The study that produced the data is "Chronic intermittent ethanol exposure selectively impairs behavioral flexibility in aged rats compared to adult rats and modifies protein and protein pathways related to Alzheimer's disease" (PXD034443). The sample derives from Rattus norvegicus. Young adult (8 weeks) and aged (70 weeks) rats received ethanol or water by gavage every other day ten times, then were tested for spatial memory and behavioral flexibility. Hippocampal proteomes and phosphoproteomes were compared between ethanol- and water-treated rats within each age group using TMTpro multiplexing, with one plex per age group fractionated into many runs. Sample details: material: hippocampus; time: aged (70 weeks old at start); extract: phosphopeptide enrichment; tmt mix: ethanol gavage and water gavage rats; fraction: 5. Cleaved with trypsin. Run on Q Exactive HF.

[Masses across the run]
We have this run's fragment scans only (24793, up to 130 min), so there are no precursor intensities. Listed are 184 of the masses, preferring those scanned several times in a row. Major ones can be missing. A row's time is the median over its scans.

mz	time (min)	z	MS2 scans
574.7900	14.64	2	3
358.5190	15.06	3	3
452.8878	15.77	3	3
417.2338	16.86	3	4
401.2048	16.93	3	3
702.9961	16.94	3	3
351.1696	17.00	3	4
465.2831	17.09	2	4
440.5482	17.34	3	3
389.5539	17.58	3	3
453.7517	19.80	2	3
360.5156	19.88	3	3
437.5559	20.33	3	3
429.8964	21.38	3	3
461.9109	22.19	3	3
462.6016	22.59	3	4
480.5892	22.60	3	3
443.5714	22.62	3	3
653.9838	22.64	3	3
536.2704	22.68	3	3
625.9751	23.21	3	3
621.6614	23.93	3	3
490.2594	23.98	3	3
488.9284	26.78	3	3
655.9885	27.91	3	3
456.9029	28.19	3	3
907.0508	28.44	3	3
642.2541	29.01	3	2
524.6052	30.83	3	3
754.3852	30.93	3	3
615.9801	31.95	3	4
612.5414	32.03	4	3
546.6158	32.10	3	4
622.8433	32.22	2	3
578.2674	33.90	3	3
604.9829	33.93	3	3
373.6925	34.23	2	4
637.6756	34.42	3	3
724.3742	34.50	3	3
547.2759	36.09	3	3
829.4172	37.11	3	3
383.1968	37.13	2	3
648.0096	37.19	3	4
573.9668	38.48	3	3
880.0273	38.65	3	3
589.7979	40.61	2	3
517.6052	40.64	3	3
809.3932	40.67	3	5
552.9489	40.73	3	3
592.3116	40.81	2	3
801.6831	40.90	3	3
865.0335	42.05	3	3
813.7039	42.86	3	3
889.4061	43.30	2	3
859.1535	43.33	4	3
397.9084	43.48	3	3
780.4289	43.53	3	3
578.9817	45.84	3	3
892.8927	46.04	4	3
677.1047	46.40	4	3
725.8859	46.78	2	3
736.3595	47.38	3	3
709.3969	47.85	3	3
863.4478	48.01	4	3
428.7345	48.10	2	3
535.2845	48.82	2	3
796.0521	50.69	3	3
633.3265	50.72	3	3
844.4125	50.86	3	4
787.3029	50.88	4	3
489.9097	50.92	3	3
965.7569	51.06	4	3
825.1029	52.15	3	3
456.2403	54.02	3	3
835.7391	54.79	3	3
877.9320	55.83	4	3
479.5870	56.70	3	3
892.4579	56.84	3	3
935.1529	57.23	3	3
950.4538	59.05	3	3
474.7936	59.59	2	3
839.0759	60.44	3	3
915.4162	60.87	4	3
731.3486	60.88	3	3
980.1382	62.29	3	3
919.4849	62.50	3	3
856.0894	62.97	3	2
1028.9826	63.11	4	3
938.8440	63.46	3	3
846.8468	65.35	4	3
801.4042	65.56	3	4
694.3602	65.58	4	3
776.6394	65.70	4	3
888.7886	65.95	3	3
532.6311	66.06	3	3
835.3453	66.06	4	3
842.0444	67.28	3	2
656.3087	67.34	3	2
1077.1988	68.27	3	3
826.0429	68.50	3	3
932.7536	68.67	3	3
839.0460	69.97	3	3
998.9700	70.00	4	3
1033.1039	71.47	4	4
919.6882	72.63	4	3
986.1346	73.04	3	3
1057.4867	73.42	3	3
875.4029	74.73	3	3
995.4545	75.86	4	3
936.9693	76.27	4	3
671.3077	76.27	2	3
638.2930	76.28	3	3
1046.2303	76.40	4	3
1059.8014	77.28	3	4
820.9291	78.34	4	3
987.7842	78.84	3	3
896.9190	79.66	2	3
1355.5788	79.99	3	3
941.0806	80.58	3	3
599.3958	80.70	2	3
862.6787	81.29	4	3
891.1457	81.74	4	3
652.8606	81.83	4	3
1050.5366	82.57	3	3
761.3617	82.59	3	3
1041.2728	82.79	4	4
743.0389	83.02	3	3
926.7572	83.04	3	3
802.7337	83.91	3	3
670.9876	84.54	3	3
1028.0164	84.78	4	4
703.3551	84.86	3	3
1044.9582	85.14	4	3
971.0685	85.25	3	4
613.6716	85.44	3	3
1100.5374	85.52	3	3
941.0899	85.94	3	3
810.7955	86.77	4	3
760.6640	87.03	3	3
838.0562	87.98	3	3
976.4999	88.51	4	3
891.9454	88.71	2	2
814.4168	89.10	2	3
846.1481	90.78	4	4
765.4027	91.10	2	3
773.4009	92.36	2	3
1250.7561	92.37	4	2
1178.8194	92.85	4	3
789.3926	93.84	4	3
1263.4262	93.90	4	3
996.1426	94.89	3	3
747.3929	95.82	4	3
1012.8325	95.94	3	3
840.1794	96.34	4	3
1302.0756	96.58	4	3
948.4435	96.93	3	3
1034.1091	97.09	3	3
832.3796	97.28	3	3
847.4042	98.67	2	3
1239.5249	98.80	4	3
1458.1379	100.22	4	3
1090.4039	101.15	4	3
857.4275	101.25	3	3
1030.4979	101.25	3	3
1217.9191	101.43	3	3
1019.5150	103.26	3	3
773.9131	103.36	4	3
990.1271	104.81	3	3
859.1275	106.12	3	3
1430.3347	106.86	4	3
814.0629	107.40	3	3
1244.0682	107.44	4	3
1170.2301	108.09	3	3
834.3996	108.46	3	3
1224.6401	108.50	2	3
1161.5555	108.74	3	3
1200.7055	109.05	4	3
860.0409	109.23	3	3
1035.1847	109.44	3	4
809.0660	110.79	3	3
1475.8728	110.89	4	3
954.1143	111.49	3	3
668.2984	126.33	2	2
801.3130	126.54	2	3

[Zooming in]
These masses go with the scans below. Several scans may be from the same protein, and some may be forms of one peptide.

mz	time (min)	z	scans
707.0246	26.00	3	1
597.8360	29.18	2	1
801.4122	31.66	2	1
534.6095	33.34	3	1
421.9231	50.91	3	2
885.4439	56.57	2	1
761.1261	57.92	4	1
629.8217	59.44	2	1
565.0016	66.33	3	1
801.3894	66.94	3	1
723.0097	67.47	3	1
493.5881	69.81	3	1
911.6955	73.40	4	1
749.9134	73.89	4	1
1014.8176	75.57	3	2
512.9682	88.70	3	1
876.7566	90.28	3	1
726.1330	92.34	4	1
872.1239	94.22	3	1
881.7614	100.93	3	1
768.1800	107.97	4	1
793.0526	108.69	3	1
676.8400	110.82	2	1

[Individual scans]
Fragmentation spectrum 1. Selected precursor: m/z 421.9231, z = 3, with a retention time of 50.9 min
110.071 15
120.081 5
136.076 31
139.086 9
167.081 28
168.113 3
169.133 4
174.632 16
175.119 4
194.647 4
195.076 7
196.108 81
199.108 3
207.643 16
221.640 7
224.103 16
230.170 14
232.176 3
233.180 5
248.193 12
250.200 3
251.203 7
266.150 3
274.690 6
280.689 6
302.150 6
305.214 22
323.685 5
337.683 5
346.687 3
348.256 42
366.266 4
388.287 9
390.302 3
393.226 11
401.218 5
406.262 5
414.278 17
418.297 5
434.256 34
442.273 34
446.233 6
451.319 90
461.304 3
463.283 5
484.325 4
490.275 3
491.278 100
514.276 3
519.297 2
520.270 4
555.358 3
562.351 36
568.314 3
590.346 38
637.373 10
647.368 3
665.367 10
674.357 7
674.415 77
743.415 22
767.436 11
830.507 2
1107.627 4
Sequences that fit: {"[TMTpro]-EGVGS[Dehydrated]PK[TMTpro]": "good, 90%"}
Peak labels: {"451.319": "y1 +K[TMTpro]", "274.690": "y2 2+ +P", "674.415": "y4 +GS[Dehydrated]", "830.507": "y6 +GV", "434.256": "b1 +[TMTpro]-E", "491.278": "b2 +G", "590.346": "b3 +V", "647.368": "b4 +G", "406.262": "a1", "463.283": "a2", "562.351": "a3", "139.086": "internal S[Dehydrated]P-CO", "167.081": "internal S[Dehydrated]P", "224.103": "internal GS[Dehydrated]P", "305.214": "tag ion"}

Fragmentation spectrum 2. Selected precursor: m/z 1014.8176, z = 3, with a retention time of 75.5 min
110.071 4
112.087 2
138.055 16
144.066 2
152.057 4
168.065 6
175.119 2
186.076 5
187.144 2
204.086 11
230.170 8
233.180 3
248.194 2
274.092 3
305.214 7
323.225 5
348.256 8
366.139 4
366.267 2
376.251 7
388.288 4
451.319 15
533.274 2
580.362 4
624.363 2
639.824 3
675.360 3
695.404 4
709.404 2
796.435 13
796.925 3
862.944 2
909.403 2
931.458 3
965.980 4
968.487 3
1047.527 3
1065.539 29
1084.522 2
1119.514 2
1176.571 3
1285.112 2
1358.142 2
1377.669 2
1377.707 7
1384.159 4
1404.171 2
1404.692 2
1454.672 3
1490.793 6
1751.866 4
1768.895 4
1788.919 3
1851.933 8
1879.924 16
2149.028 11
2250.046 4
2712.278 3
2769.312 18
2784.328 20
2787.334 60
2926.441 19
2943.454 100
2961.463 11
Sequences that fit: {"[TMTpro]-ATFAGGS[Phospho]RDEVITC[Carbamidomethyl]QPGDSEEK[TMTpro]": "firm, 99%"}
Peak labels: {"451.319": "y1 +K[TMTpro]", "580.362": "y2 +E", "709.404": "y3 +E", "796.435": "y4 +S", "968.487": "y6 +GD", "1065.539": "y7 +P", "533.274": "y7 2+", "1454.672": "y10 +TC[Carbamidomethyl]Q", "376.251": "b1 +[TMTpro]-A", "624.363": "b3 +TF", "695.404": "b4 +A", "1047.527": "y7-H2O", "1176.571": "y8-NH3", "2250.046": "y18-H3PO4", "1285.112": "y21-H3PO4 2+", "639.824": "b10-H3PO4 2+", "1377.707": "b11-H3PO4", "1490.793": "b12-H3PO4", "1751.866": "b14-H3PO4", "1879.924": "b15-H3PO4", "2149.028": "b18-H3PO4", "348.256": "a1", "112.087": "Imm-R-NH3", "305.214": "tag ion"}

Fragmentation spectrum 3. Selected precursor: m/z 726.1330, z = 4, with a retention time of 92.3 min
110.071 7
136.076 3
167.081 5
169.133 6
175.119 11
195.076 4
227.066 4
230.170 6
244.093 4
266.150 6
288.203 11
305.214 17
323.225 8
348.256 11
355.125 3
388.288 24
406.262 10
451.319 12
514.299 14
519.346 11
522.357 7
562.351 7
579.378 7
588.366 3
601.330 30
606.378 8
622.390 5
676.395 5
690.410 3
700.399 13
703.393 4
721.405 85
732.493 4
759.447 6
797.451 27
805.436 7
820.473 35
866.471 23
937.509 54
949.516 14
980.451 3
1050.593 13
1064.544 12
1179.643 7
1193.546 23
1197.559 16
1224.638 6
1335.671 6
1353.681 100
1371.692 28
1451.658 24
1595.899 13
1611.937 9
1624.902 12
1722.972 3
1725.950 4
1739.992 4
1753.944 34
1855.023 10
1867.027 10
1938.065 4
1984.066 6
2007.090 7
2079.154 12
Sequences that fit: {"[TMTpro]-TLSDVEDQK[TMTpro]ELAS[Phospho]PVSPELR": "firm, 99%"}
Peak labels: {"175.119": "y1 +R", "288.203": "y2 +L", "514.299": "y4 +PE", "601.330": "y5 +S", "700.399": "y6 +V", "797.451": "y7 +P", "406.262": "b1 +[TMTpro]-T", "519.346": "b2 +L", "606.378": "b3 +S", "721.405": "b4 +D", "820.473": "b5 +V", "949.516": "b6 +E", "1064.544": "b7 +D", "1624.902": "b9 +QK[TMTpro]", "1753.944": "b10 +E", "1867.027": "b11 +L", "1938.065": "b12 +A", "866.471": "y8-H3PO4", "937.509": "y9-H3PO4", "1050.593": "y10-H3PO4", "1179.643": "y11-H3PO4", "1611.937": "y12-H3PO4", "1739.992": "y13-H3PO4", "1855.023": "y14-H3PO4", "1984.066": "y15-H3PO4", "588.366": "b3-H2O", "703.393": "b4-H2O", "2007.090": "b13-H3PO4", "1725.950": "a10", "244.093": "internal DQ", "562.351": "internal K[TMTpro]E", "676.395": "internal DQK[TMTpro]", "690.410": "internal QK[TMTpro]E", "805.436": "internal EDQK[TMTpro]", "305.214": "tag ion"}

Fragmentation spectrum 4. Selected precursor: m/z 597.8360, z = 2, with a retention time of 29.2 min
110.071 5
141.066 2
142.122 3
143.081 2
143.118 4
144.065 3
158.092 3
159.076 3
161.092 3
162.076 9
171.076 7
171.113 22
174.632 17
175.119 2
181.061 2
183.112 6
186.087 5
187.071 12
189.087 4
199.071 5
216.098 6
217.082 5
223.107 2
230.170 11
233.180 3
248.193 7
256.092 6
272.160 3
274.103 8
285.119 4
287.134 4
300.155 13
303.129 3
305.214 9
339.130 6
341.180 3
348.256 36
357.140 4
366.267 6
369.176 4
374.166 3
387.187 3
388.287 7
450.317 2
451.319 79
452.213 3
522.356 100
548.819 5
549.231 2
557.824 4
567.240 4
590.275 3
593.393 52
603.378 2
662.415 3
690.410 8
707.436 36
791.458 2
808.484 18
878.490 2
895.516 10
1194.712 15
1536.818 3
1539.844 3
Sequences that fit: {"LGESTNAAK[TMTpro]": "firm, 99%"}
Peak labels: {"451.319": "y1 +K[TMTpro]", "522.356": "y2 +A", "593.393": "y3 +A", "707.436": "y4 +N", "808.484": "y5 +T", "895.516": "y6 +S", "171.113": "b2 +LG", "300.155": "b3 +E", "387.187": "b4 +S", "690.410": "y4-NH3", "791.458": "y5-NH3", "878.490": "y6-NH3", "369.176": "b4-H2O", "143.118": "a2", "272.160": "a3", "143.081": "internal AA", "158.092": "internal NA-CO", "159.076": "internal GE-CO", "161.092": "internal ST-CO", "171.076": "internal ST-H2O", "186.087": "internal NA", "187.071": "internal GE", "189.087": "internal ST", "199.071": "internal ES-H2O", "216.098": "internal TN", "217.082": "internal ES", "256.092": "internal GES-H2O", "274.103": "internal GES", "285.119": "internal STN-H2O", "287.134": "internal TNA", "303.129": "internal STN", "374.166": "internal STNA", "305.214": "tag ion"}

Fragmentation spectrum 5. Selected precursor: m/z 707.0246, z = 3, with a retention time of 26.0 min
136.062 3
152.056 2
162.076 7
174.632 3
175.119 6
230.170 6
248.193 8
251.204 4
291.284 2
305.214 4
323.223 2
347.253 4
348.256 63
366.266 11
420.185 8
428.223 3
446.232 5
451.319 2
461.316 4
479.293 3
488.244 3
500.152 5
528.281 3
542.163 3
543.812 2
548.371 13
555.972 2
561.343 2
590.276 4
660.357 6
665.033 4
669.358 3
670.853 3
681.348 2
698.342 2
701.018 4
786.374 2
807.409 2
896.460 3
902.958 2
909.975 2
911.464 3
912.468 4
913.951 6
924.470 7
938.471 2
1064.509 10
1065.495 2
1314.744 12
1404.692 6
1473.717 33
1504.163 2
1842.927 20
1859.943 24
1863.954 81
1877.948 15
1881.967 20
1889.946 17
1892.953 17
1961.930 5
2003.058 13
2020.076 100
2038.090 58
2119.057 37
Sequences that fit: {"[TMTpro]-RC[Carbamidomethyl]GEQEPSRS[Phospho]PK[TMTpro]": "good, 85%", "[TMTpro]-RC[Carbamidomethyl]GEQEPS[Phospho]RSPK[TMTpro]": "speculative, 5%"}
Peak labels, taking the likeliest candidate: {"451.319": "y1 +K[TMTpro]", "548.371": "y2 +P", "528.281": "y6 2+", "461.316": "b1 +[TMTpro]-R", "807.409": "b4 +C[Carbamidomethyl]GE", "1064.509": "b6 +QE", "1404.692": "b9 +PSR", "698.342": "y3-NH3", "479.293": "y6-H3PO4 2+", "543.812": "y7-H3PO4 2+", "660.357": "b3-H2O", "1473.717": "b10-H3PO4", "701.018": "precursor-H2O 3+", "2119.057": "precursor", "305.214": "tag ion"}

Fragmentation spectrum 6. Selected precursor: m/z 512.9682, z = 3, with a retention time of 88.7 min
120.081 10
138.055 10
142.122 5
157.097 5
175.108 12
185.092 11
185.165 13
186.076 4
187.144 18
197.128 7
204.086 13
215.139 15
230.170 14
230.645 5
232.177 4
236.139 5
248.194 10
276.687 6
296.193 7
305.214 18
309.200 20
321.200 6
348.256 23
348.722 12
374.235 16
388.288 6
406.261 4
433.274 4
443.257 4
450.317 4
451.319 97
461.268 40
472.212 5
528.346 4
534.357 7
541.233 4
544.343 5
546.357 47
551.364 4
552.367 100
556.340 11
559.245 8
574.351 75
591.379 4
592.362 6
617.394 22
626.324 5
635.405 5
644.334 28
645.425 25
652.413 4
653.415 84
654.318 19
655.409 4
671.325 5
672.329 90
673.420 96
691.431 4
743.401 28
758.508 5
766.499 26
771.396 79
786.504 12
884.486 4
Sequences that fit: {"[TMTpro]-S[Phospho]SLVITTK[TMTpro]": "firm, 99%"}
Peak labels: {"451.319": "y1 +K[TMTpro]", "552.367": "y2 +T", "276.687": "y2 2+", "653.415": "y3 +T", "766.499": "y4 +I", "472.212": "b1 +[TMTpro]-S[Phospho]", "559.245": "b2 +S", "672.329": "b3 +L", "771.396": "b4 +V", "884.486": "b5 +I", "534.357": "y2-H2O", "635.405": "y3-H2O", "461.268": "b2-H3PO4", "541.233": "b2-H2O", "574.351": "b3-H3PO4", "654.318": "b3-H2O", "673.420": "b4-H3PO4", "786.504": "b5-H3PO4", "644.334": "a3", "743.401": "a4", "187.144": "internal IT-CO", "197.128": "internal IT-H2O", "215.139": "internal IT", "305.214": "tag ion"}

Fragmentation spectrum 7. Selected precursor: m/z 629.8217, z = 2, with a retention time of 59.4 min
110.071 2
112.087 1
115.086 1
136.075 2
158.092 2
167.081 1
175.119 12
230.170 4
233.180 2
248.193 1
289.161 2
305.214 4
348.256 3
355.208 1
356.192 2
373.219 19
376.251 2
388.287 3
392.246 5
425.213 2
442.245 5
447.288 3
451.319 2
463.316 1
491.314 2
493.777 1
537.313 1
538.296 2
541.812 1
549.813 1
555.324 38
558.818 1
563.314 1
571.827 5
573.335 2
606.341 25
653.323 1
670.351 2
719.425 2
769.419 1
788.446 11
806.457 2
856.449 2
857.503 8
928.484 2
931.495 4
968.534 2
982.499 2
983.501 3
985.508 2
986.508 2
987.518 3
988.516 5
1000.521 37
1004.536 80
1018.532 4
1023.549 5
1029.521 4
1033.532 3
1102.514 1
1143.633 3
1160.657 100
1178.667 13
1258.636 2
Sequences that fit: {"[TMTpro]-SVDIS[Phospho]PTR": "firm, 99%"}
Peak labels: {"175.119": "y1 +R", "373.219": "y3 +PT", "392.246": "b1 +[TMTpro]-S", "491.314": "b2 +V", "606.341": "b3 +D", "719.425": "b4 +I", "158.092": "y1-NH3", "355.208": "y3-H2O", "356.192": "y3-NH3", "442.245": "y4-H3PO4", "555.324": "y5-H3PO4", "670.351": "y6-H3PO4", "769.419": "y7-H3PO4", "788.446": "b5-H3PO4", "463.316": "a2", "1258.636": "precursor", "112.087": "Imm-R-NH3", "305.214": "tag ion"}

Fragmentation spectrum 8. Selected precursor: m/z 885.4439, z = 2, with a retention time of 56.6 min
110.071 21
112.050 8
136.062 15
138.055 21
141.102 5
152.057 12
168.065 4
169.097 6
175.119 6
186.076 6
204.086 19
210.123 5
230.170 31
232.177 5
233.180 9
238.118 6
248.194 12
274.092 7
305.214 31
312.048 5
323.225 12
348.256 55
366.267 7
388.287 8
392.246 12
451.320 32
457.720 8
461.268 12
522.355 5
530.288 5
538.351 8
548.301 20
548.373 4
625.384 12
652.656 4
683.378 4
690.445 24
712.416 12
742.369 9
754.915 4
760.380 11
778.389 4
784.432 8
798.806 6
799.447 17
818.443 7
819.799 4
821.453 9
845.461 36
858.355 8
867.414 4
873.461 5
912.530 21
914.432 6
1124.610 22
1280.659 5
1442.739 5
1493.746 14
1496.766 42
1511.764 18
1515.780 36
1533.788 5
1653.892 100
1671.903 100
Sequences that fit: {"[TMTpro]-SSS[Phospho]PDLSSSSK[TMTpro]": "fair, 65%", "[TMTpro]-SS[Phospho]SPDLSSSSK[TMTpro]": "speculative, 35%"}
Peak labels, taking the likeliest candidate: {"451.320": "y1 +K[TMTpro]", "538.351": "y2 +S", "625.384": "y3 +S", "712.416": "y4 +S", "799.447": "y5 +S", "912.530": "y6 +L", "1124.610": "y8 +PD", "392.246": "b1 +[TMTpro]-S", "858.355": "b5", "1280.659": "y10-H3PO4", "461.268": "b2-H2O", "548.301": "b3-H3PO4", "760.380": "b5-H3PO4", "873.461": "b6-H3PO4", "305.214": "tag ion"}

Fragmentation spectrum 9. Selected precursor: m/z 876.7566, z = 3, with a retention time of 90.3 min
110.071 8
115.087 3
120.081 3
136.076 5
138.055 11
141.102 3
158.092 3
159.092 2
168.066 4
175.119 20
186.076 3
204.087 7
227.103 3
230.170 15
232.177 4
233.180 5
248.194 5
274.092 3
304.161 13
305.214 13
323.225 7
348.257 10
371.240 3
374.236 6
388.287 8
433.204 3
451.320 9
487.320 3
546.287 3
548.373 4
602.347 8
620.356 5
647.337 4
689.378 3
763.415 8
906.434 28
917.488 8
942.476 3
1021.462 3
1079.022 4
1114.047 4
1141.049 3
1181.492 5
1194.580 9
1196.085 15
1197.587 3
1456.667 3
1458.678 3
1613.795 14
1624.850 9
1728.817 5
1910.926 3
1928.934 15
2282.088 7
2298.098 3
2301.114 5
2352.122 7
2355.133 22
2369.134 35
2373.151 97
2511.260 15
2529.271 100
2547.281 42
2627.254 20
Sequences that fit: {"[TMTpro]-S[Phospho]LDSLDK[TMTpro]C[Carbamidomethyl]DMQTLEER": "good, 90%", "[TMTpro]-SLDS[Phospho]LDK[TMTpro]C[Carbamidomethyl]DMQTLEER": "speculative, 5%"}
Peak labels, taking the likeliest candidate: {"175.119": "y1 +R", "304.161": "y2 +E", "433.204": "y3 +E", "546.287": "y4 +L", "647.337": "y5 +T", "906.434": "y7 +MQ", "1021.462": "y8 +D", "1181.492": "y9 +C[Carbamidomethyl]", "1613.795": "y10 +K[TMTpro]", "1728.817": "y11 +D", "1928.934": "y13 +SL", "1079.022": "y15 2+ +LD", "158.092": "y1-NH3", "1910.926": "y13-H2O", "487.320": "b2-H3PO4", "602.347": "b3-H3PO4", "689.378": "b4-H3PO4", "917.488": "b6-H3PO4", "1624.850": "b9-H3PO4", "942.476": "b11-H3PO4 2+", "305.214": "tag ion"}

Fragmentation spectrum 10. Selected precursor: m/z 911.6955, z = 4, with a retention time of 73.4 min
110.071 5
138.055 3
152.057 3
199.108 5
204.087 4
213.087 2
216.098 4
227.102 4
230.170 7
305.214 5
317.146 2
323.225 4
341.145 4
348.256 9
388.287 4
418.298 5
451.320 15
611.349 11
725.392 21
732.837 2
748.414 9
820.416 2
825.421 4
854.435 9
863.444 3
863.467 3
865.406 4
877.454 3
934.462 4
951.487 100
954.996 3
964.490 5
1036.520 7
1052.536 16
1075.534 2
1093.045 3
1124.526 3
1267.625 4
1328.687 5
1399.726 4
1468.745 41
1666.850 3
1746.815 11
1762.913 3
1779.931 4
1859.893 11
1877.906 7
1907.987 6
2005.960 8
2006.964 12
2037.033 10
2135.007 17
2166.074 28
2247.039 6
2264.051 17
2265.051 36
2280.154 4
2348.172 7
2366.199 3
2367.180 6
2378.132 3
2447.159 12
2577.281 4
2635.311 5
Sequences that fit: {"[TMTpro]-LGASDSEAHRAS[Phospho]PTLQEEISQTPENC[Carbamidomethyl]K[TMTpro]": "firm, 98%"}
Peak labels: {"451.320": "y1 +K[TMTpro]", "611.349": "y2 +C[Carbamidomethyl]", "725.392": "y3 +N", "854.435": "y4 +E", "951.487": "y5 +P", "1052.536": "y6 +T", "1267.625": "y8 +SQ", "418.298": "b1 +[TMTpro]-L", "748.414": "b5", "964.490": "b7 +SE", "1328.687": "b10 +AHR", "1399.726": "b11 +A", "1877.906": "b15", "2005.960": "b16 +Q", "2135.007": "b17 +E", "2264.051": "b18 +E", "934.462": "y5-NH3", "1468.745": "b12-H3PO4", "1666.850": "b14-H3PO4", "1746.815": "b14-H2O", "1779.931": "b15-H3PO4", "1859.893": "b15-H2O", "1907.987": "b16-H3PO4", "2037.033": "b17-H3PO4", "2166.074": "b18-H3PO4", "2247.039": "b18-NH3", "2366.199": "b20-H3PO4", "2447.159": "b20-NH3", "199.108": "internal PT", "216.098": "internal SQ", "227.102": "internal PE", "317.146": "internal SQT", "341.145": "internal PEN", "110.071": "Imm-H", "305.214": "tag ion", "2006.964": "b16 iso1", "2265.051": "b18 iso1"}

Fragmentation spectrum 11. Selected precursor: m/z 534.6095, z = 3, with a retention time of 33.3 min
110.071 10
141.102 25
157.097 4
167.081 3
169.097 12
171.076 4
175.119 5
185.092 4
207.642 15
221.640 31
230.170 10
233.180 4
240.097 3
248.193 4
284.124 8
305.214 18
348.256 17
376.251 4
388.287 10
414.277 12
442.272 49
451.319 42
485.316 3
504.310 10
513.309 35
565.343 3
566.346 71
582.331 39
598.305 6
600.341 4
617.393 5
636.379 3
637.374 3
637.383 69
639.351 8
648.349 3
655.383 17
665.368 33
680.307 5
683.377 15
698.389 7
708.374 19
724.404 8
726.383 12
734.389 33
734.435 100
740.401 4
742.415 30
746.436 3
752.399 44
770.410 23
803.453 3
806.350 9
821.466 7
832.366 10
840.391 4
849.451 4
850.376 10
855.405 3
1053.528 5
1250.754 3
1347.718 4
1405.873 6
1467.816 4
Sequences that fit: {"[TMTpro]-HAS[Phospho]TSPADK[TMTpro]": "fair, 70%", "[TMTpro]-HAST[Phospho]SPADK[TMTpro]": "speculative, 15%", "[TMTpro]-HASTS[Phospho]PADK[TMTpro]": "speculative, 10%"}
Peak labels, taking the likeliest candidate: {"451.319": "y1 +K[TMTpro]", "566.346": "y2 +D", "637.383": "y3 +A", "734.435": "y4 +P", "821.466": "y5 +S", "442.272": "b1 +[TMTpro]-H", "221.640": "b1 2+", "513.309": "b2 +A", "680.307": "b3 +S[Phospho]", "803.453": "y5-H2O", "582.331": "b3-H3PO4", "683.377": "b4-H3PO4", "770.410": "b5-H3PO4", "850.376": "b5-H2O", "1053.528": "b8-H3PO4", "414.277": "a1", "485.316": "a2", "141.102": "internal PA-CO", "157.097": "internal SP-CO", "167.081": "internal SP-H2O", "169.097": "internal PA", "185.092": "internal SP", "284.124": "internal PAD", "110.071": "Imm-H", "305.214": "tag ion"}

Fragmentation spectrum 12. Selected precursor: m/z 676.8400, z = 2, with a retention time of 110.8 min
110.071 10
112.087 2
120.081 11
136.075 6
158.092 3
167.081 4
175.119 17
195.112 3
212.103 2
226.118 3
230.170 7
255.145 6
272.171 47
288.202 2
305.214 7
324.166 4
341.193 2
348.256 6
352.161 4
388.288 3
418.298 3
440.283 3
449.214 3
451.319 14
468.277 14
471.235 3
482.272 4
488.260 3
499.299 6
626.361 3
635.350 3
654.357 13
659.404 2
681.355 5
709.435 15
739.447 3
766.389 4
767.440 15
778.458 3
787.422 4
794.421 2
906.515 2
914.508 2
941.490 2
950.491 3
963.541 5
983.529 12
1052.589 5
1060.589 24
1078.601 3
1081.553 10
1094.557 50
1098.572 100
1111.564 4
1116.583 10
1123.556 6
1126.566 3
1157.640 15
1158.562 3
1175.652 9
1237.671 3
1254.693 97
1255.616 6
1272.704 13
Sequences that fit: {"[TMTpro]-YWLFS[Phospho]PR": "firm, 99%"}
Peak labels: {"175.119": "y1 +R", "272.171": "y2 +P", "468.277": "b1 +[TMTpro]-Y", "654.357": "b2 +W", "767.440": "b3 +L", "914.508": "b4 +F", "158.092": "y1-NH3", "255.145": "y2-NH3", "341.193": "y3-H3PO4", "488.260": "y4-H3PO4", "787.422": "y6-H3PO4", "983.529": "b5-H3PO4", "440.283": "a1", "626.361": "a2", "739.447": "a3", "112.087": "Imm-R-NH3", "120.081": "Imm-F", "136.075": "Imm-Y", "305.214": "tag ion"}

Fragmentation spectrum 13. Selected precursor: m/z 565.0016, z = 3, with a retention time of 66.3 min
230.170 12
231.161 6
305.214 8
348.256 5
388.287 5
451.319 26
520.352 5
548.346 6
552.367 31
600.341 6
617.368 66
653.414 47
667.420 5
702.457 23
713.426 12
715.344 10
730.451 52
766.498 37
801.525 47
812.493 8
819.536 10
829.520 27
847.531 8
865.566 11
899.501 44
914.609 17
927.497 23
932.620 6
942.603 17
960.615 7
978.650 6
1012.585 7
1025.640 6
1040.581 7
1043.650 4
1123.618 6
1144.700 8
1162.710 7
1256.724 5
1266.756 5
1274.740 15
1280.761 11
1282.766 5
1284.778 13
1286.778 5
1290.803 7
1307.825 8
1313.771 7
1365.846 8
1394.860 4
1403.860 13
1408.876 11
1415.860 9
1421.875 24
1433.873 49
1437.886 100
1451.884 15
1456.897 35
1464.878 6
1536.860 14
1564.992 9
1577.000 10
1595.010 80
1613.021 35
Against scan 6, this peptide measures about 156.10 Da heavier. The peaks in common include that scan's y1, y2, y3 and y4. Shifted by that mass: scan 6's b2 to 715.344 (b3 here), b4 to 927.497 (b5 here), b5 to 1040.581 (b6 here).
Sequences that fit: {"[TMTpro]-RSS[Phospho]LVITTK[TMTpro]": "good, 95%"}
Peak labels: {"451.319": "y1 +K[TMTpro]", "552.367": "y2 +T", "653.414": "y3 +T", "766.498": "y4 +I", "865.566": "y5 +V", "978.650": "y6 +L", "231.161": "b1 2+ +[TMTpro]-R", "548.346": "b2 +S", "715.344": "b3 +S[Phospho]", "927.497": "b5 +LV", "1040.581": "b6 +I", "617.368": "b3-H3PO4", "730.451": "b4-H3PO4", "829.520": "b5-H3PO4", "942.603": "b6-H3PO4", "1043.650": "b7-H3PO4", "1123.618": "b7-H2O", "1144.700": "b8-H3PO4", "520.352": "a2", "899.501": "a5", "1012.585": "a6", "305.214": "tag ion"}

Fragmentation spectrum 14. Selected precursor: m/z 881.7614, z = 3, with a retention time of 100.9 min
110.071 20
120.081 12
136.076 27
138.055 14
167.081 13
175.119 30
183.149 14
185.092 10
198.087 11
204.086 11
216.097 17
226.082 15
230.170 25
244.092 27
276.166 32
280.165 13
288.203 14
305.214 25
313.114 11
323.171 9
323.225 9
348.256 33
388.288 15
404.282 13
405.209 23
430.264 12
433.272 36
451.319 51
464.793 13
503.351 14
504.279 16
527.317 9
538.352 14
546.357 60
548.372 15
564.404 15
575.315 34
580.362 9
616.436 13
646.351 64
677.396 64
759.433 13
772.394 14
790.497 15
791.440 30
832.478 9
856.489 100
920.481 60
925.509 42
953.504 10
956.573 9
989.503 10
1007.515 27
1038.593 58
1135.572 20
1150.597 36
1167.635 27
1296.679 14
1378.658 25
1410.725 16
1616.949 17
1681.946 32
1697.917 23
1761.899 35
Sequences that fit: {"[TMTpro]-QLMNQSQNEELS[Phospho]PIAAVETR at M+1": "firm, 99%"}
Peak labels: {"175.119": "y1 +R", "276.166": "y2 +T", "405.209": "y3 +E", "504.279": "y4 +V", "575.315": "y5 +A", "646.351": "y6 +A", "759.433": "y7 +I", "856.489": "y8 +P", "433.272": "b1 +[TMTpro]-Q", "546.357": "b2 +L", "677.396": "b3 +M", "791.440": "b4 +N", "925.509": "y9-H3PO4", "1038.593": "y10-H3PO4", "1167.635": "y11-H3PO4", "1296.679": "y12-H3PO4", "1410.725": "y13-H3PO4", "989.503": "b6-NH3", "198.087": "internal QS-H2O", "216.097": "internal QS", "226.082": "internal NE-H2O", "244.092": "internal NE", "305.214": "tag ion"}

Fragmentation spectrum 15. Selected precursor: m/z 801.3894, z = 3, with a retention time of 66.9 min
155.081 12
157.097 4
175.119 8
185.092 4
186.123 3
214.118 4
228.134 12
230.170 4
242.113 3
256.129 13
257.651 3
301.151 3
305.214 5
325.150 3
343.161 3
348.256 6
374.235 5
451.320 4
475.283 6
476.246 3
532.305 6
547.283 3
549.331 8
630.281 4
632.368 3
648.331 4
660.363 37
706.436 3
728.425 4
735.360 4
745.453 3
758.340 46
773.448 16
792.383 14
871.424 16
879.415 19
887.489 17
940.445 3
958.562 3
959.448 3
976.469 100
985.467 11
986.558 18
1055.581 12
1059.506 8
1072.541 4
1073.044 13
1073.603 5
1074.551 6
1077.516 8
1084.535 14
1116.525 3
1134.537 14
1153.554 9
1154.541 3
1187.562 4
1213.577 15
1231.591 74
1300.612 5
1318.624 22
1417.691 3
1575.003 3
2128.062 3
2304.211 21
Sequences that fit: {"[TMTpro]-S[Phospho]TGQLNVSPGTPSGSTATAER": "good, 85%", "[TMTpro]-ST[Phospho]GQLNVSPGTPSGSTATAER": "speculative, 15%"}
Peak labels, taking the likeliest candidate: {"175.119": "y1 +R", "476.246": "y4 +TAE", "547.283": "y5 +A", "648.331": "y6 +T", "735.360": "y7 +S", "792.383": "y8 +G", "879.415": "y9 +S", "976.469": "y10 +P", "1077.516": "y11 +T", "1134.537": "y12 +G", "1231.591": "y13 +P", "1318.624": "y14 +S", "1417.691": "y15 +V", "630.281": "b3 +[TMTpro]-S[Phospho]TG", "758.340": "b4 +Q", "871.424": "b5 +L", "985.467": "b6 +N", "1084.535": "b7 +V", "959.448": "y10-NH3", "1059.506": "y11-H2O", "1116.525": "y12-H2O", "1213.577": "y13-H2O", "1300.612": "y14-H2O", "475.283": "b2-H3PO4", "532.305": "b3-H3PO4", "660.363": "b4-H3PO4", "773.448": "b5-H3PO4", "887.489": "b6-H3PO4", "986.558": "b7-H3PO4", "1153.554": "b8-H2O", "1154.541": "b8-NH3", "155.081": "internal PG", "157.097": "internal SP-CO", "185.092": "internal SP", "186.123": "internal NV-CO", "214.118": "internal NV", "228.134": "internal LN", "242.113": "internal SPG", "256.129": "internal PGT", "301.151": "internal NVS", "343.161": "internal SPGT", "305.214": "tag ion"}

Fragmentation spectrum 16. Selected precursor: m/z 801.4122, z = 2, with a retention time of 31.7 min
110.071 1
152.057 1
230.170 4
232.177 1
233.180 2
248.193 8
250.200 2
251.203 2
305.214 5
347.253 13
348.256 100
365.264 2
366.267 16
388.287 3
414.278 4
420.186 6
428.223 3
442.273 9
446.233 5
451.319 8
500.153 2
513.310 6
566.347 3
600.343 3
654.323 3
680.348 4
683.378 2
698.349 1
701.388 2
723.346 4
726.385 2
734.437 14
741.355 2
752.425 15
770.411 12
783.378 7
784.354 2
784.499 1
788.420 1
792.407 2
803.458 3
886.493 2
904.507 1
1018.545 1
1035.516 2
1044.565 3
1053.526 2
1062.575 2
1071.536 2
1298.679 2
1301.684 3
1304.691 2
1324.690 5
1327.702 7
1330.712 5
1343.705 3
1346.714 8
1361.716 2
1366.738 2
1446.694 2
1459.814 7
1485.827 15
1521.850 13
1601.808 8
Sequences that fit: {"[TMTpro]-HASTS[Phospho]PADK[TMTpro]": "firm, 99%"}
Peak labels: {"451.319": "y1 +K[TMTpro]", "566.347": "y2 +D", "734.437": "y4 +PA", "442.273": "b1 +[TMTpro]-H", "513.310": "b2 +A", "600.343": "b3 +S", "701.388": "b4 +T", "803.458": "y5-H3PO4", "904.507": "y6-H3PO4", "1062.575": "y8-H3PO4", "683.378": "b4-H2O", "770.411": "b5-H3PO4", "1053.526": "b8-H3PO4", "414.278": "a1", "752.425": "precursor-H3PO4 2+", "792.407": "precursor-H2O 2+", "1601.808": "precursor", "110.071": "Imm-H", "305.214": "tag ion"}

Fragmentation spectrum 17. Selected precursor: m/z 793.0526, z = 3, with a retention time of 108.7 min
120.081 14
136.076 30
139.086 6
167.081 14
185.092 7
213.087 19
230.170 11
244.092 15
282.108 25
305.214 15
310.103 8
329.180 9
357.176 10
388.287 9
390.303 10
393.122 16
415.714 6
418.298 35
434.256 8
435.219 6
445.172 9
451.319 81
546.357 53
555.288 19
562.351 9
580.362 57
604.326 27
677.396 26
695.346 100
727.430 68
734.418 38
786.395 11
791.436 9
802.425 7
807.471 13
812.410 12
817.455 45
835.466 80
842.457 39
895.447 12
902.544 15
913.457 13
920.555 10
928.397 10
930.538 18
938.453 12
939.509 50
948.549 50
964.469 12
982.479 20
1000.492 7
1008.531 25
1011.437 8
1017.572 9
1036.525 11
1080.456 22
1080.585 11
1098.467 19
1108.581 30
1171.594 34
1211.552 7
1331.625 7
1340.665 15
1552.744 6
Sequences that fit: {"[TMTpro]-IQMGTLC[Carbamidomethyl]YS[Phospho]PDFEK[TMTpro]": "firm, 99%"}
Peak labels: {"451.319": "y1 +K[TMTpro]", "580.362": "y2 +E", "727.430": "y3 +F", "842.457": "y4 +D", "939.509": "y5 +P", "418.298": "b1 +[TMTpro]-I", "546.357": "b2 +Q", "677.396": "b3 +M", "734.418": "b4 +G", "835.466": "b5 +T", "948.549": "b6 +L", "1108.581": "b7 +C[Carbamidomethyl]", "562.351": "y2-H2O", "1008.531": "y6-H3PO4", "1171.594": "y7-H3PO4", "1331.625": "y8-H3PO4", "817.455": "b5-H2O", "930.538": "b6-H2O", "1340.665": "b9-H3PO4", "1552.744": "b11-H3PO4", "390.303": "a1", "807.471": "a5", "920.555": "a6", "1080.585": "a7", "185.092": "internal PD-CO", "213.087": "internal PD", "120.081": "Imm-F", "136.076": "Imm-Y", "305.214": "tag ion"}

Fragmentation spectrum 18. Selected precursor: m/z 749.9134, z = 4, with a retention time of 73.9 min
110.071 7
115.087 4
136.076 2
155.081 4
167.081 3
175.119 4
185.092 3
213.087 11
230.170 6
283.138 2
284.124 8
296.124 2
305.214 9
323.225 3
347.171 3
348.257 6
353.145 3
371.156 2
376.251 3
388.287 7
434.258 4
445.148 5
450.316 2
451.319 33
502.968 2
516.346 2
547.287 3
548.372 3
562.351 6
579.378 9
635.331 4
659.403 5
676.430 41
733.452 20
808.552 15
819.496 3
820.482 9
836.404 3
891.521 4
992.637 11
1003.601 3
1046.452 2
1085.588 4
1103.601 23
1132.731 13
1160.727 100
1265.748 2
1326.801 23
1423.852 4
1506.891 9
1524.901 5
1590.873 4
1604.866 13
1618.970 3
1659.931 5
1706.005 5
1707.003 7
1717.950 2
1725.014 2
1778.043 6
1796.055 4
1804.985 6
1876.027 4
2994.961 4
Sequences that fit: {"[TMTpro]-AK[TMTpro]PSPAPS[Phospho]PTISAPDASGPQK[TMTpro]": "firm, 98%"}
Peak labels: {"451.319": "y1 +K[TMTpro]", "579.378": "y2 +Q", "676.430": "y3 +P", "733.452": "y4 +G", "820.482": "y5 +S", "891.521": "y6 +A", "1103.601": "y8 +PD", "376.251": "b1 +[TMTpro]-A", "808.552": "b2 +K[TMTpro]", "992.637": "b4 +PS", "1160.727": "b6 +PA", "562.351": "y2-NH3", "659.403": "y3-NH3", "1085.588": "y8-H2O", "1326.801": "b8-H3PO4", "1423.852": "b9-H3PO4", "1524.901": "b10-H3PO4", "1604.866": "b10-H2O", "1717.950": "b11-H2O", "819.496": "b11-H3PO4 2+", "1725.014": "b12-H3PO4", "1804.985": "b12-H2O", "1796.055": "b13-H3PO4", "1876.027": "b13-H2O", "348.257": "a1", "1132.731": "a6", "155.081": "internal GP", "167.081": "internal PS-H2O", "185.092": "internal PS", "213.087": "internal PD", "283.138": "internal GPQ", "284.124": "internal APD", "371.156": "internal SAPD", "305.214": "tag ion"}

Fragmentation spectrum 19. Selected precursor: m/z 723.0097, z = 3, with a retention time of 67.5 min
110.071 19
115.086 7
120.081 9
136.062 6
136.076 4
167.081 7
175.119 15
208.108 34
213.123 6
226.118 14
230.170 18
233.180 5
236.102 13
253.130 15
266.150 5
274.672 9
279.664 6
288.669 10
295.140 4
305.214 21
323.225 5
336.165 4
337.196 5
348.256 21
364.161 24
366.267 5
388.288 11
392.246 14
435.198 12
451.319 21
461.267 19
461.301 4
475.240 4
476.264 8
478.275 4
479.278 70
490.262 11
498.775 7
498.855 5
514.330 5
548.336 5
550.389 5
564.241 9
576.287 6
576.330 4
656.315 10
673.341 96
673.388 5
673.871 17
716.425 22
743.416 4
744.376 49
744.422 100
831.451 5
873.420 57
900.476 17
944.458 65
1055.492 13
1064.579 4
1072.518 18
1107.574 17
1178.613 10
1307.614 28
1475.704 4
Sequences that fit: {"[TMTpro]-SSPPASS[Phospho]PQAEAPTGGWR": "firm, 98%"}
Peak labels: {"175.119": "y1 +R", "475.240": "y4 +GGW", "576.287": "y5 +T", "673.341": "y6 +P", "744.376": "y7 +A", "873.420": "y8 +E", "944.458": "y9 +A", "1072.518": "y10 +Q", "392.246": "b1 +[TMTpro]-S", "479.278": "b2 +S", "576.330": "b3 +P", "673.388": "b4 +P", "744.422": "b5 +A", "831.451": "b6 +S", "656.315": "y6-NH3", "1055.492": "y10-NH3", "461.267": "b2-H2O", "900.476": "b7-H3PO4", "548.336": "a3", "716.425": "a5", "226.118": "internal PQ", "266.150": "internal PPA", "305.214": "tag ion"}

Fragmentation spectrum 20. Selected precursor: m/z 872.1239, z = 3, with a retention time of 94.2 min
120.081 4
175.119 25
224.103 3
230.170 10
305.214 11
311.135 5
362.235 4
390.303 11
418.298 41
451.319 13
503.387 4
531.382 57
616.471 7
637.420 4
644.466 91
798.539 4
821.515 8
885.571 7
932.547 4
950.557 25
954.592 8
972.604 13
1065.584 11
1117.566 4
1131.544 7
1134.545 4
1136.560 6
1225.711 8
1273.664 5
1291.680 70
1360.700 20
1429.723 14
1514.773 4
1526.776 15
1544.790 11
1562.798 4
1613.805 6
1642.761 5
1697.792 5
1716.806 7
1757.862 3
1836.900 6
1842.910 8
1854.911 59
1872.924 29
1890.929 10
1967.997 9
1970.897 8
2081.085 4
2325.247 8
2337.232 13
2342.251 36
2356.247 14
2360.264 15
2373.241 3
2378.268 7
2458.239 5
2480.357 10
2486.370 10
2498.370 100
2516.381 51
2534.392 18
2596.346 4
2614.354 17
Sequences that fit: {"[TMTpro]-LLLPGSSPSS[Phospho]PEDEVK[TMTpro]DR": "firm, 98%"}
Peak labels: {"175.119": "y1 +R", "821.515": "y4 +VK[TMTpro]D", "950.557": "y5 +E", "1065.584": "y6 +D", "1291.680": "y8 +PE", "1642.761": "y11 +PSS[Phospho]", "1970.897": "y15", "418.298": "b1 +[TMTpro]-L", "531.382": "b2 +L", "644.466": "b3 +L", "798.539": "b5 +PG", "885.571": "b6 +S", "972.604": "b7 +S", "932.547": "y5-H2O", "1273.664": "y8-H2O", "1360.700": "y9-H3PO4", "1544.790": "y11-H3PO4", "1872.924": "y15-H3PO4", "954.592": "b7-H2O", "1225.711": "b10-H3PO4", "2342.251": "b17-H3PO4", "390.303": "a1", "503.387": "a2", "616.471": "a3", "2614.354": "precursor", "305.214": "tag ion"}

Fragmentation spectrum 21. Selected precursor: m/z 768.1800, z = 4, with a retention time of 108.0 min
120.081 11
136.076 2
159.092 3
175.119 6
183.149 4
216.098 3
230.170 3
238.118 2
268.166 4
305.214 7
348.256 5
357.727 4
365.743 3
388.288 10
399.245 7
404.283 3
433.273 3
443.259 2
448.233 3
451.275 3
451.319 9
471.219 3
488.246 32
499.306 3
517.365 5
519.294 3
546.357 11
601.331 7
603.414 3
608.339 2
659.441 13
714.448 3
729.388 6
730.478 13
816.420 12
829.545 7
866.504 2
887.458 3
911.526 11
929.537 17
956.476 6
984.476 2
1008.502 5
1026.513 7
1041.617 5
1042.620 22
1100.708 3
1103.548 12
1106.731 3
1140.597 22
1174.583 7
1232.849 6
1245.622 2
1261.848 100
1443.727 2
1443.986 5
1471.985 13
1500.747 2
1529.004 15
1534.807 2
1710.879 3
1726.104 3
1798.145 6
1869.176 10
Sequences that fit: {"[TMTpro]-GALLAVK[TMTpro]PLGPTAAFS[Phospho]ASQIPSER": "firm, 99%"}
Peak labels: {"175.119": "y1 +R", "488.246": "y4 +PSE", "601.331": "y5 +I", "729.388": "y6 +Q", "816.420": "y7 +S", "887.458": "y8 +A", "433.273": "b2 +[TMTpro]-GA", "546.357": "b3 +L", "659.441": "b4 +L", "730.478": "b5 +A", "829.545": "b6 +V", "1261.848": "b7 +K[TMTpro]", "1471.985": "b9 +PL", "1529.004": "b10 +G", "1798.145": "b13 +PTA", "1869.176": "b14 +A", "471.219": "y4-NH3", "956.476": "y9-H3PO4", "1103.548": "y10-H3PO4", "1174.583": "y11-H3PO4", "1245.622": "y12-H3PO4", "1443.727": "y14-H3PO4", "1500.747": "y15-H3PO4", "1710.879": "y17-H3PO4", "1443.986": "a9", "216.098": "internal SQ", "268.166": "internal PLG", "603.414": "internal AVK[TMTpro]", "120.081": "Imm-F", "305.214": "tag ion"}

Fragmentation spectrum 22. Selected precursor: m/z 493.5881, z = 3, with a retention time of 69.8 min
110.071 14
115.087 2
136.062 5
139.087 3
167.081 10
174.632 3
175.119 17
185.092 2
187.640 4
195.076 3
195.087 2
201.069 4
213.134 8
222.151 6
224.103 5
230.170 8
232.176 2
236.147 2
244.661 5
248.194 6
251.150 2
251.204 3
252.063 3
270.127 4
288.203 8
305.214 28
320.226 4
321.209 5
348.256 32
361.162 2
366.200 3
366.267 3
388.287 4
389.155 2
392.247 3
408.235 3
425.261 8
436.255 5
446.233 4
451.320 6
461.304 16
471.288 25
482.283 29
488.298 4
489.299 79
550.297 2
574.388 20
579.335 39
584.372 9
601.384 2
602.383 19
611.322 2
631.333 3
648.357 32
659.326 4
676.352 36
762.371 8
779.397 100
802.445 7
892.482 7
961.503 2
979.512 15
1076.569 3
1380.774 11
Sequences that fit: {"[TMTpro]-PSIMS[Phospho]PGHLR": "firm, 99%"}
Peak labels: {"175.119": "y1 +R", "288.203": "y2 +L", "425.261": "y3 +H", "213.134": "y3 2+", "482.283": "y4 +G", "579.335": "y5 +P", "489.299": "b2 +[TMTpro]-PS", "602.383": "b3 +I", "408.235": "y3-NH3", "648.357": "y6-H3PO4", "779.397": "y7-H3PO4", "892.482": "y8-H3PO4", "979.512": "y9-H3PO4", "471.288": "b2-H2O", "584.372": "b3-H2O", "802.445": "b5-H3PO4", "461.304": "a2", "574.388": "a3", "195.087": "internal GH", "251.150": "internal HL", "110.071": "Imm-H", "305.214": "tag ion"}

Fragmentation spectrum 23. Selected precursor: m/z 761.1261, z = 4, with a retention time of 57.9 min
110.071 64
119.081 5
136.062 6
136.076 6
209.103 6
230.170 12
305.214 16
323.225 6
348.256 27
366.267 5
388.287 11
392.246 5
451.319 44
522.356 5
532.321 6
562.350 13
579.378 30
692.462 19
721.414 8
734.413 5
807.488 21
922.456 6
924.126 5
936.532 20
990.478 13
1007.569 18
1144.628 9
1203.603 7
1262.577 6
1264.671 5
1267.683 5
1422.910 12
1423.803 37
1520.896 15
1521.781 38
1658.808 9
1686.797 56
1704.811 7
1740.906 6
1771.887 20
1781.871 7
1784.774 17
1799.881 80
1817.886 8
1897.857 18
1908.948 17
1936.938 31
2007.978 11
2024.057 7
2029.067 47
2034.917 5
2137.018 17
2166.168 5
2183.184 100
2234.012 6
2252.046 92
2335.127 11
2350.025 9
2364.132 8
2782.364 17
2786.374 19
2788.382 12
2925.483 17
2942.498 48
Sequences that fit: {"[TMTpro]-T[Phospho]QSSGQDGRPQEELHAEDLQK[TMTpro]": "speculative, 35%", "[TMTpro]-TQS[Phospho]SGQDGRPQEELHAEDLQK[TMTpro]": "speculative, 35%", "[TMTpro]-TQSS[Phospho]GQDGRPQEELHAEDLQK[TMTpro]": "speculative, 25%"}
Peak labels, taking the likeliest candidate: {"451.319": "y1 +K[TMTpro]", "579.378": "y2 +Q", "692.462": "y3 +L", "807.488": "y4 +D", "936.532": "y5 +E", "1007.569": "y6 +A", "1144.628": "y7 +H", "1740.906": "y12", "1784.774": "b13", "1897.857": "b14 +L", "2034.917": "b15 +H", "2350.025": "b18 +AED", "562.350": "y2-NH3", "990.478": "b7-H3PO4", "1203.603": "b9-H3PO4", "1686.797": "b13-H3PO4", "1799.881": "b14-H3PO4", "1936.938": "b15-H3PO4", "2007.978": "b16-H3PO4", "2137.018": "b17-H3PO4", "2252.046": "b18-H3PO4", "209.103": "internal HA", "110.071": "Imm-H", "305.214": "tag ion"}

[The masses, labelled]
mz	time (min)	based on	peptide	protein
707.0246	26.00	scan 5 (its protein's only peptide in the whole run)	[TMTpro]-RC[Carbamidomethyl]GEQEPSRS[Phospho]PK[TMTpro] (site uncertain)	Elac2 (rests on one peptide)
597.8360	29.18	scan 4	LGESTNAAK[TMTpro]	Sfxn1
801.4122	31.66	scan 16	[TMTpro]-HASTS[Phospho]PADK[TMTpro]	Ubr4
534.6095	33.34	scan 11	[TMTpro]-HAS[Phospho]TSPADK[TMTpro] (site uncertain)	Ubr4
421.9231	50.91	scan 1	[TMTpro]-EGVGS[Dehydrated]PK[TMTpro]	Ubr4
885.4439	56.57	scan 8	[TMTpro]-SSS[Phospho]PDLSSSSK[TMTpro] (site uncertain)	Fry
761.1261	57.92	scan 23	[TMTpro]-T[Phospho]QSSGQDGRPQEELHAEDLQK[TMTpro] (site uncertain)	Pip5k1c
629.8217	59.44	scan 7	[TMTpro]-SVDIS[Phospho]PTR	Frmd4a
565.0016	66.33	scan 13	[TMTpro]-RSS[Phospho]LVITTK[TMTpro]	Kcnab2 (or a close relative)
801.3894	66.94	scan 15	[TMTpro]-S[Phospho]TGQLNVSPGTPSGSTATAER (site uncertain)	Fry
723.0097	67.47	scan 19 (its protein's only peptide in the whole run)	[TMTpro]-SSPPASS[Phospho]PQAEAPTGGWR	Grk6 (rests on one peptide)
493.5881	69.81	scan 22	[TMTpro]-PSIMS[Phospho]PGHLR	Fry
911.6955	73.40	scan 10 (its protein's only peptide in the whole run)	[TMTpro]-LGASDSEAHRAS[Phospho]PTLQEEISQTPENC[Carbamidomethyl]K[TMTpro]	Cep97 (rests on one peptide)
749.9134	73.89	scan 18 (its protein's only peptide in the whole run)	[TMTpro]-AK[TMTpro]PSPAPS[Phospho]PTISAPDASGPQK[TMTpro]	Pex19 (rests on one peptide)
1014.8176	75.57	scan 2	[TMTpro]-ATFAGGS[Phospho]RDEVITC[Carbamidomethyl]QPGDSEEK[TMTpro]	Fry
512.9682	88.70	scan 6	[TMTpro]-S[Phospho]SLVITTK[TMTpro]	Kcnab2 (or a close relative)
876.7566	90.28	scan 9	[TMTpro]-S[Phospho]LDSLDK[TMTpro]C[Carbamidomethyl]DMQTLEER (site uncertain)	Fry
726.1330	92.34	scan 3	[TMTpro]-TLSDVEDQK[TMTpro]ELAS[Phospho]PVSPELR	Ubr4
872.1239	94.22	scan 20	[TMTpro]-LLLPGSSPSS[Phospho]PEDEVK[TMTpro]DR	Fry
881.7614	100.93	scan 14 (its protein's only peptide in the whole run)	[TMTpro]-QLMNQSQNEELS[Phospho]PIAAVETR at M+1	Cep97 (rests on one peptide)
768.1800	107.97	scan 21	[TMTpro]-GALLAVK[TMTpro]PLGPTAAFS[Phospho]ASQIPSER	Pip5k1c
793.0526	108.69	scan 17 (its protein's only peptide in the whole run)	[TMTpro]-IQMGTLC[Carbamidomethyl]YS[Phospho]PDFEK[TMTpro]	Gstm6 (rests on one peptide)
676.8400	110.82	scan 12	[TMTpro]-YWLFS[Phospho]PR	Pip5k1c

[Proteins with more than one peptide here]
- Scans 1, 3, 11 and 16: 3 peptides of E3 ubiquitin-protein ligase UBR4 (Ubr4, Q2TL32). These scans cover residues 166-185, 453-459 and 1759-1767 of its 5194 residues.
- Scans 2, 8, 9, 15, 20 and 22: 6 peptides of Furry-like protein (Fry, C0IXW5). These scans cover residues 927-936, 1373-1390, 1937-1947, 1954-1974, 2486-2501 and 2800-2821 of its 3011 residues.
- Scans 6 and 13: 2 peptides of Voltage-gated potassium channel subunit beta-2 (Kcnab2, P62483). These scans cover residues 110-118 of its 367 residues. Each could also come from a close relative.
- Scans 10 and 14: 2 peptides of Centrosomal protein of 97 kDa (Cep97, D4AC95). These scans cover residues 303-322 and 794-820 of its 845 residues.
- Scans 12, 21 and 23: 3 peptides of Phosphatidylinositol 4-phosphate 5-kinase type-1 gamma (Pip5k1c, Q5I6B8). These scans cover residues 460-483, 552-572 and 642-648 of its 688 residues.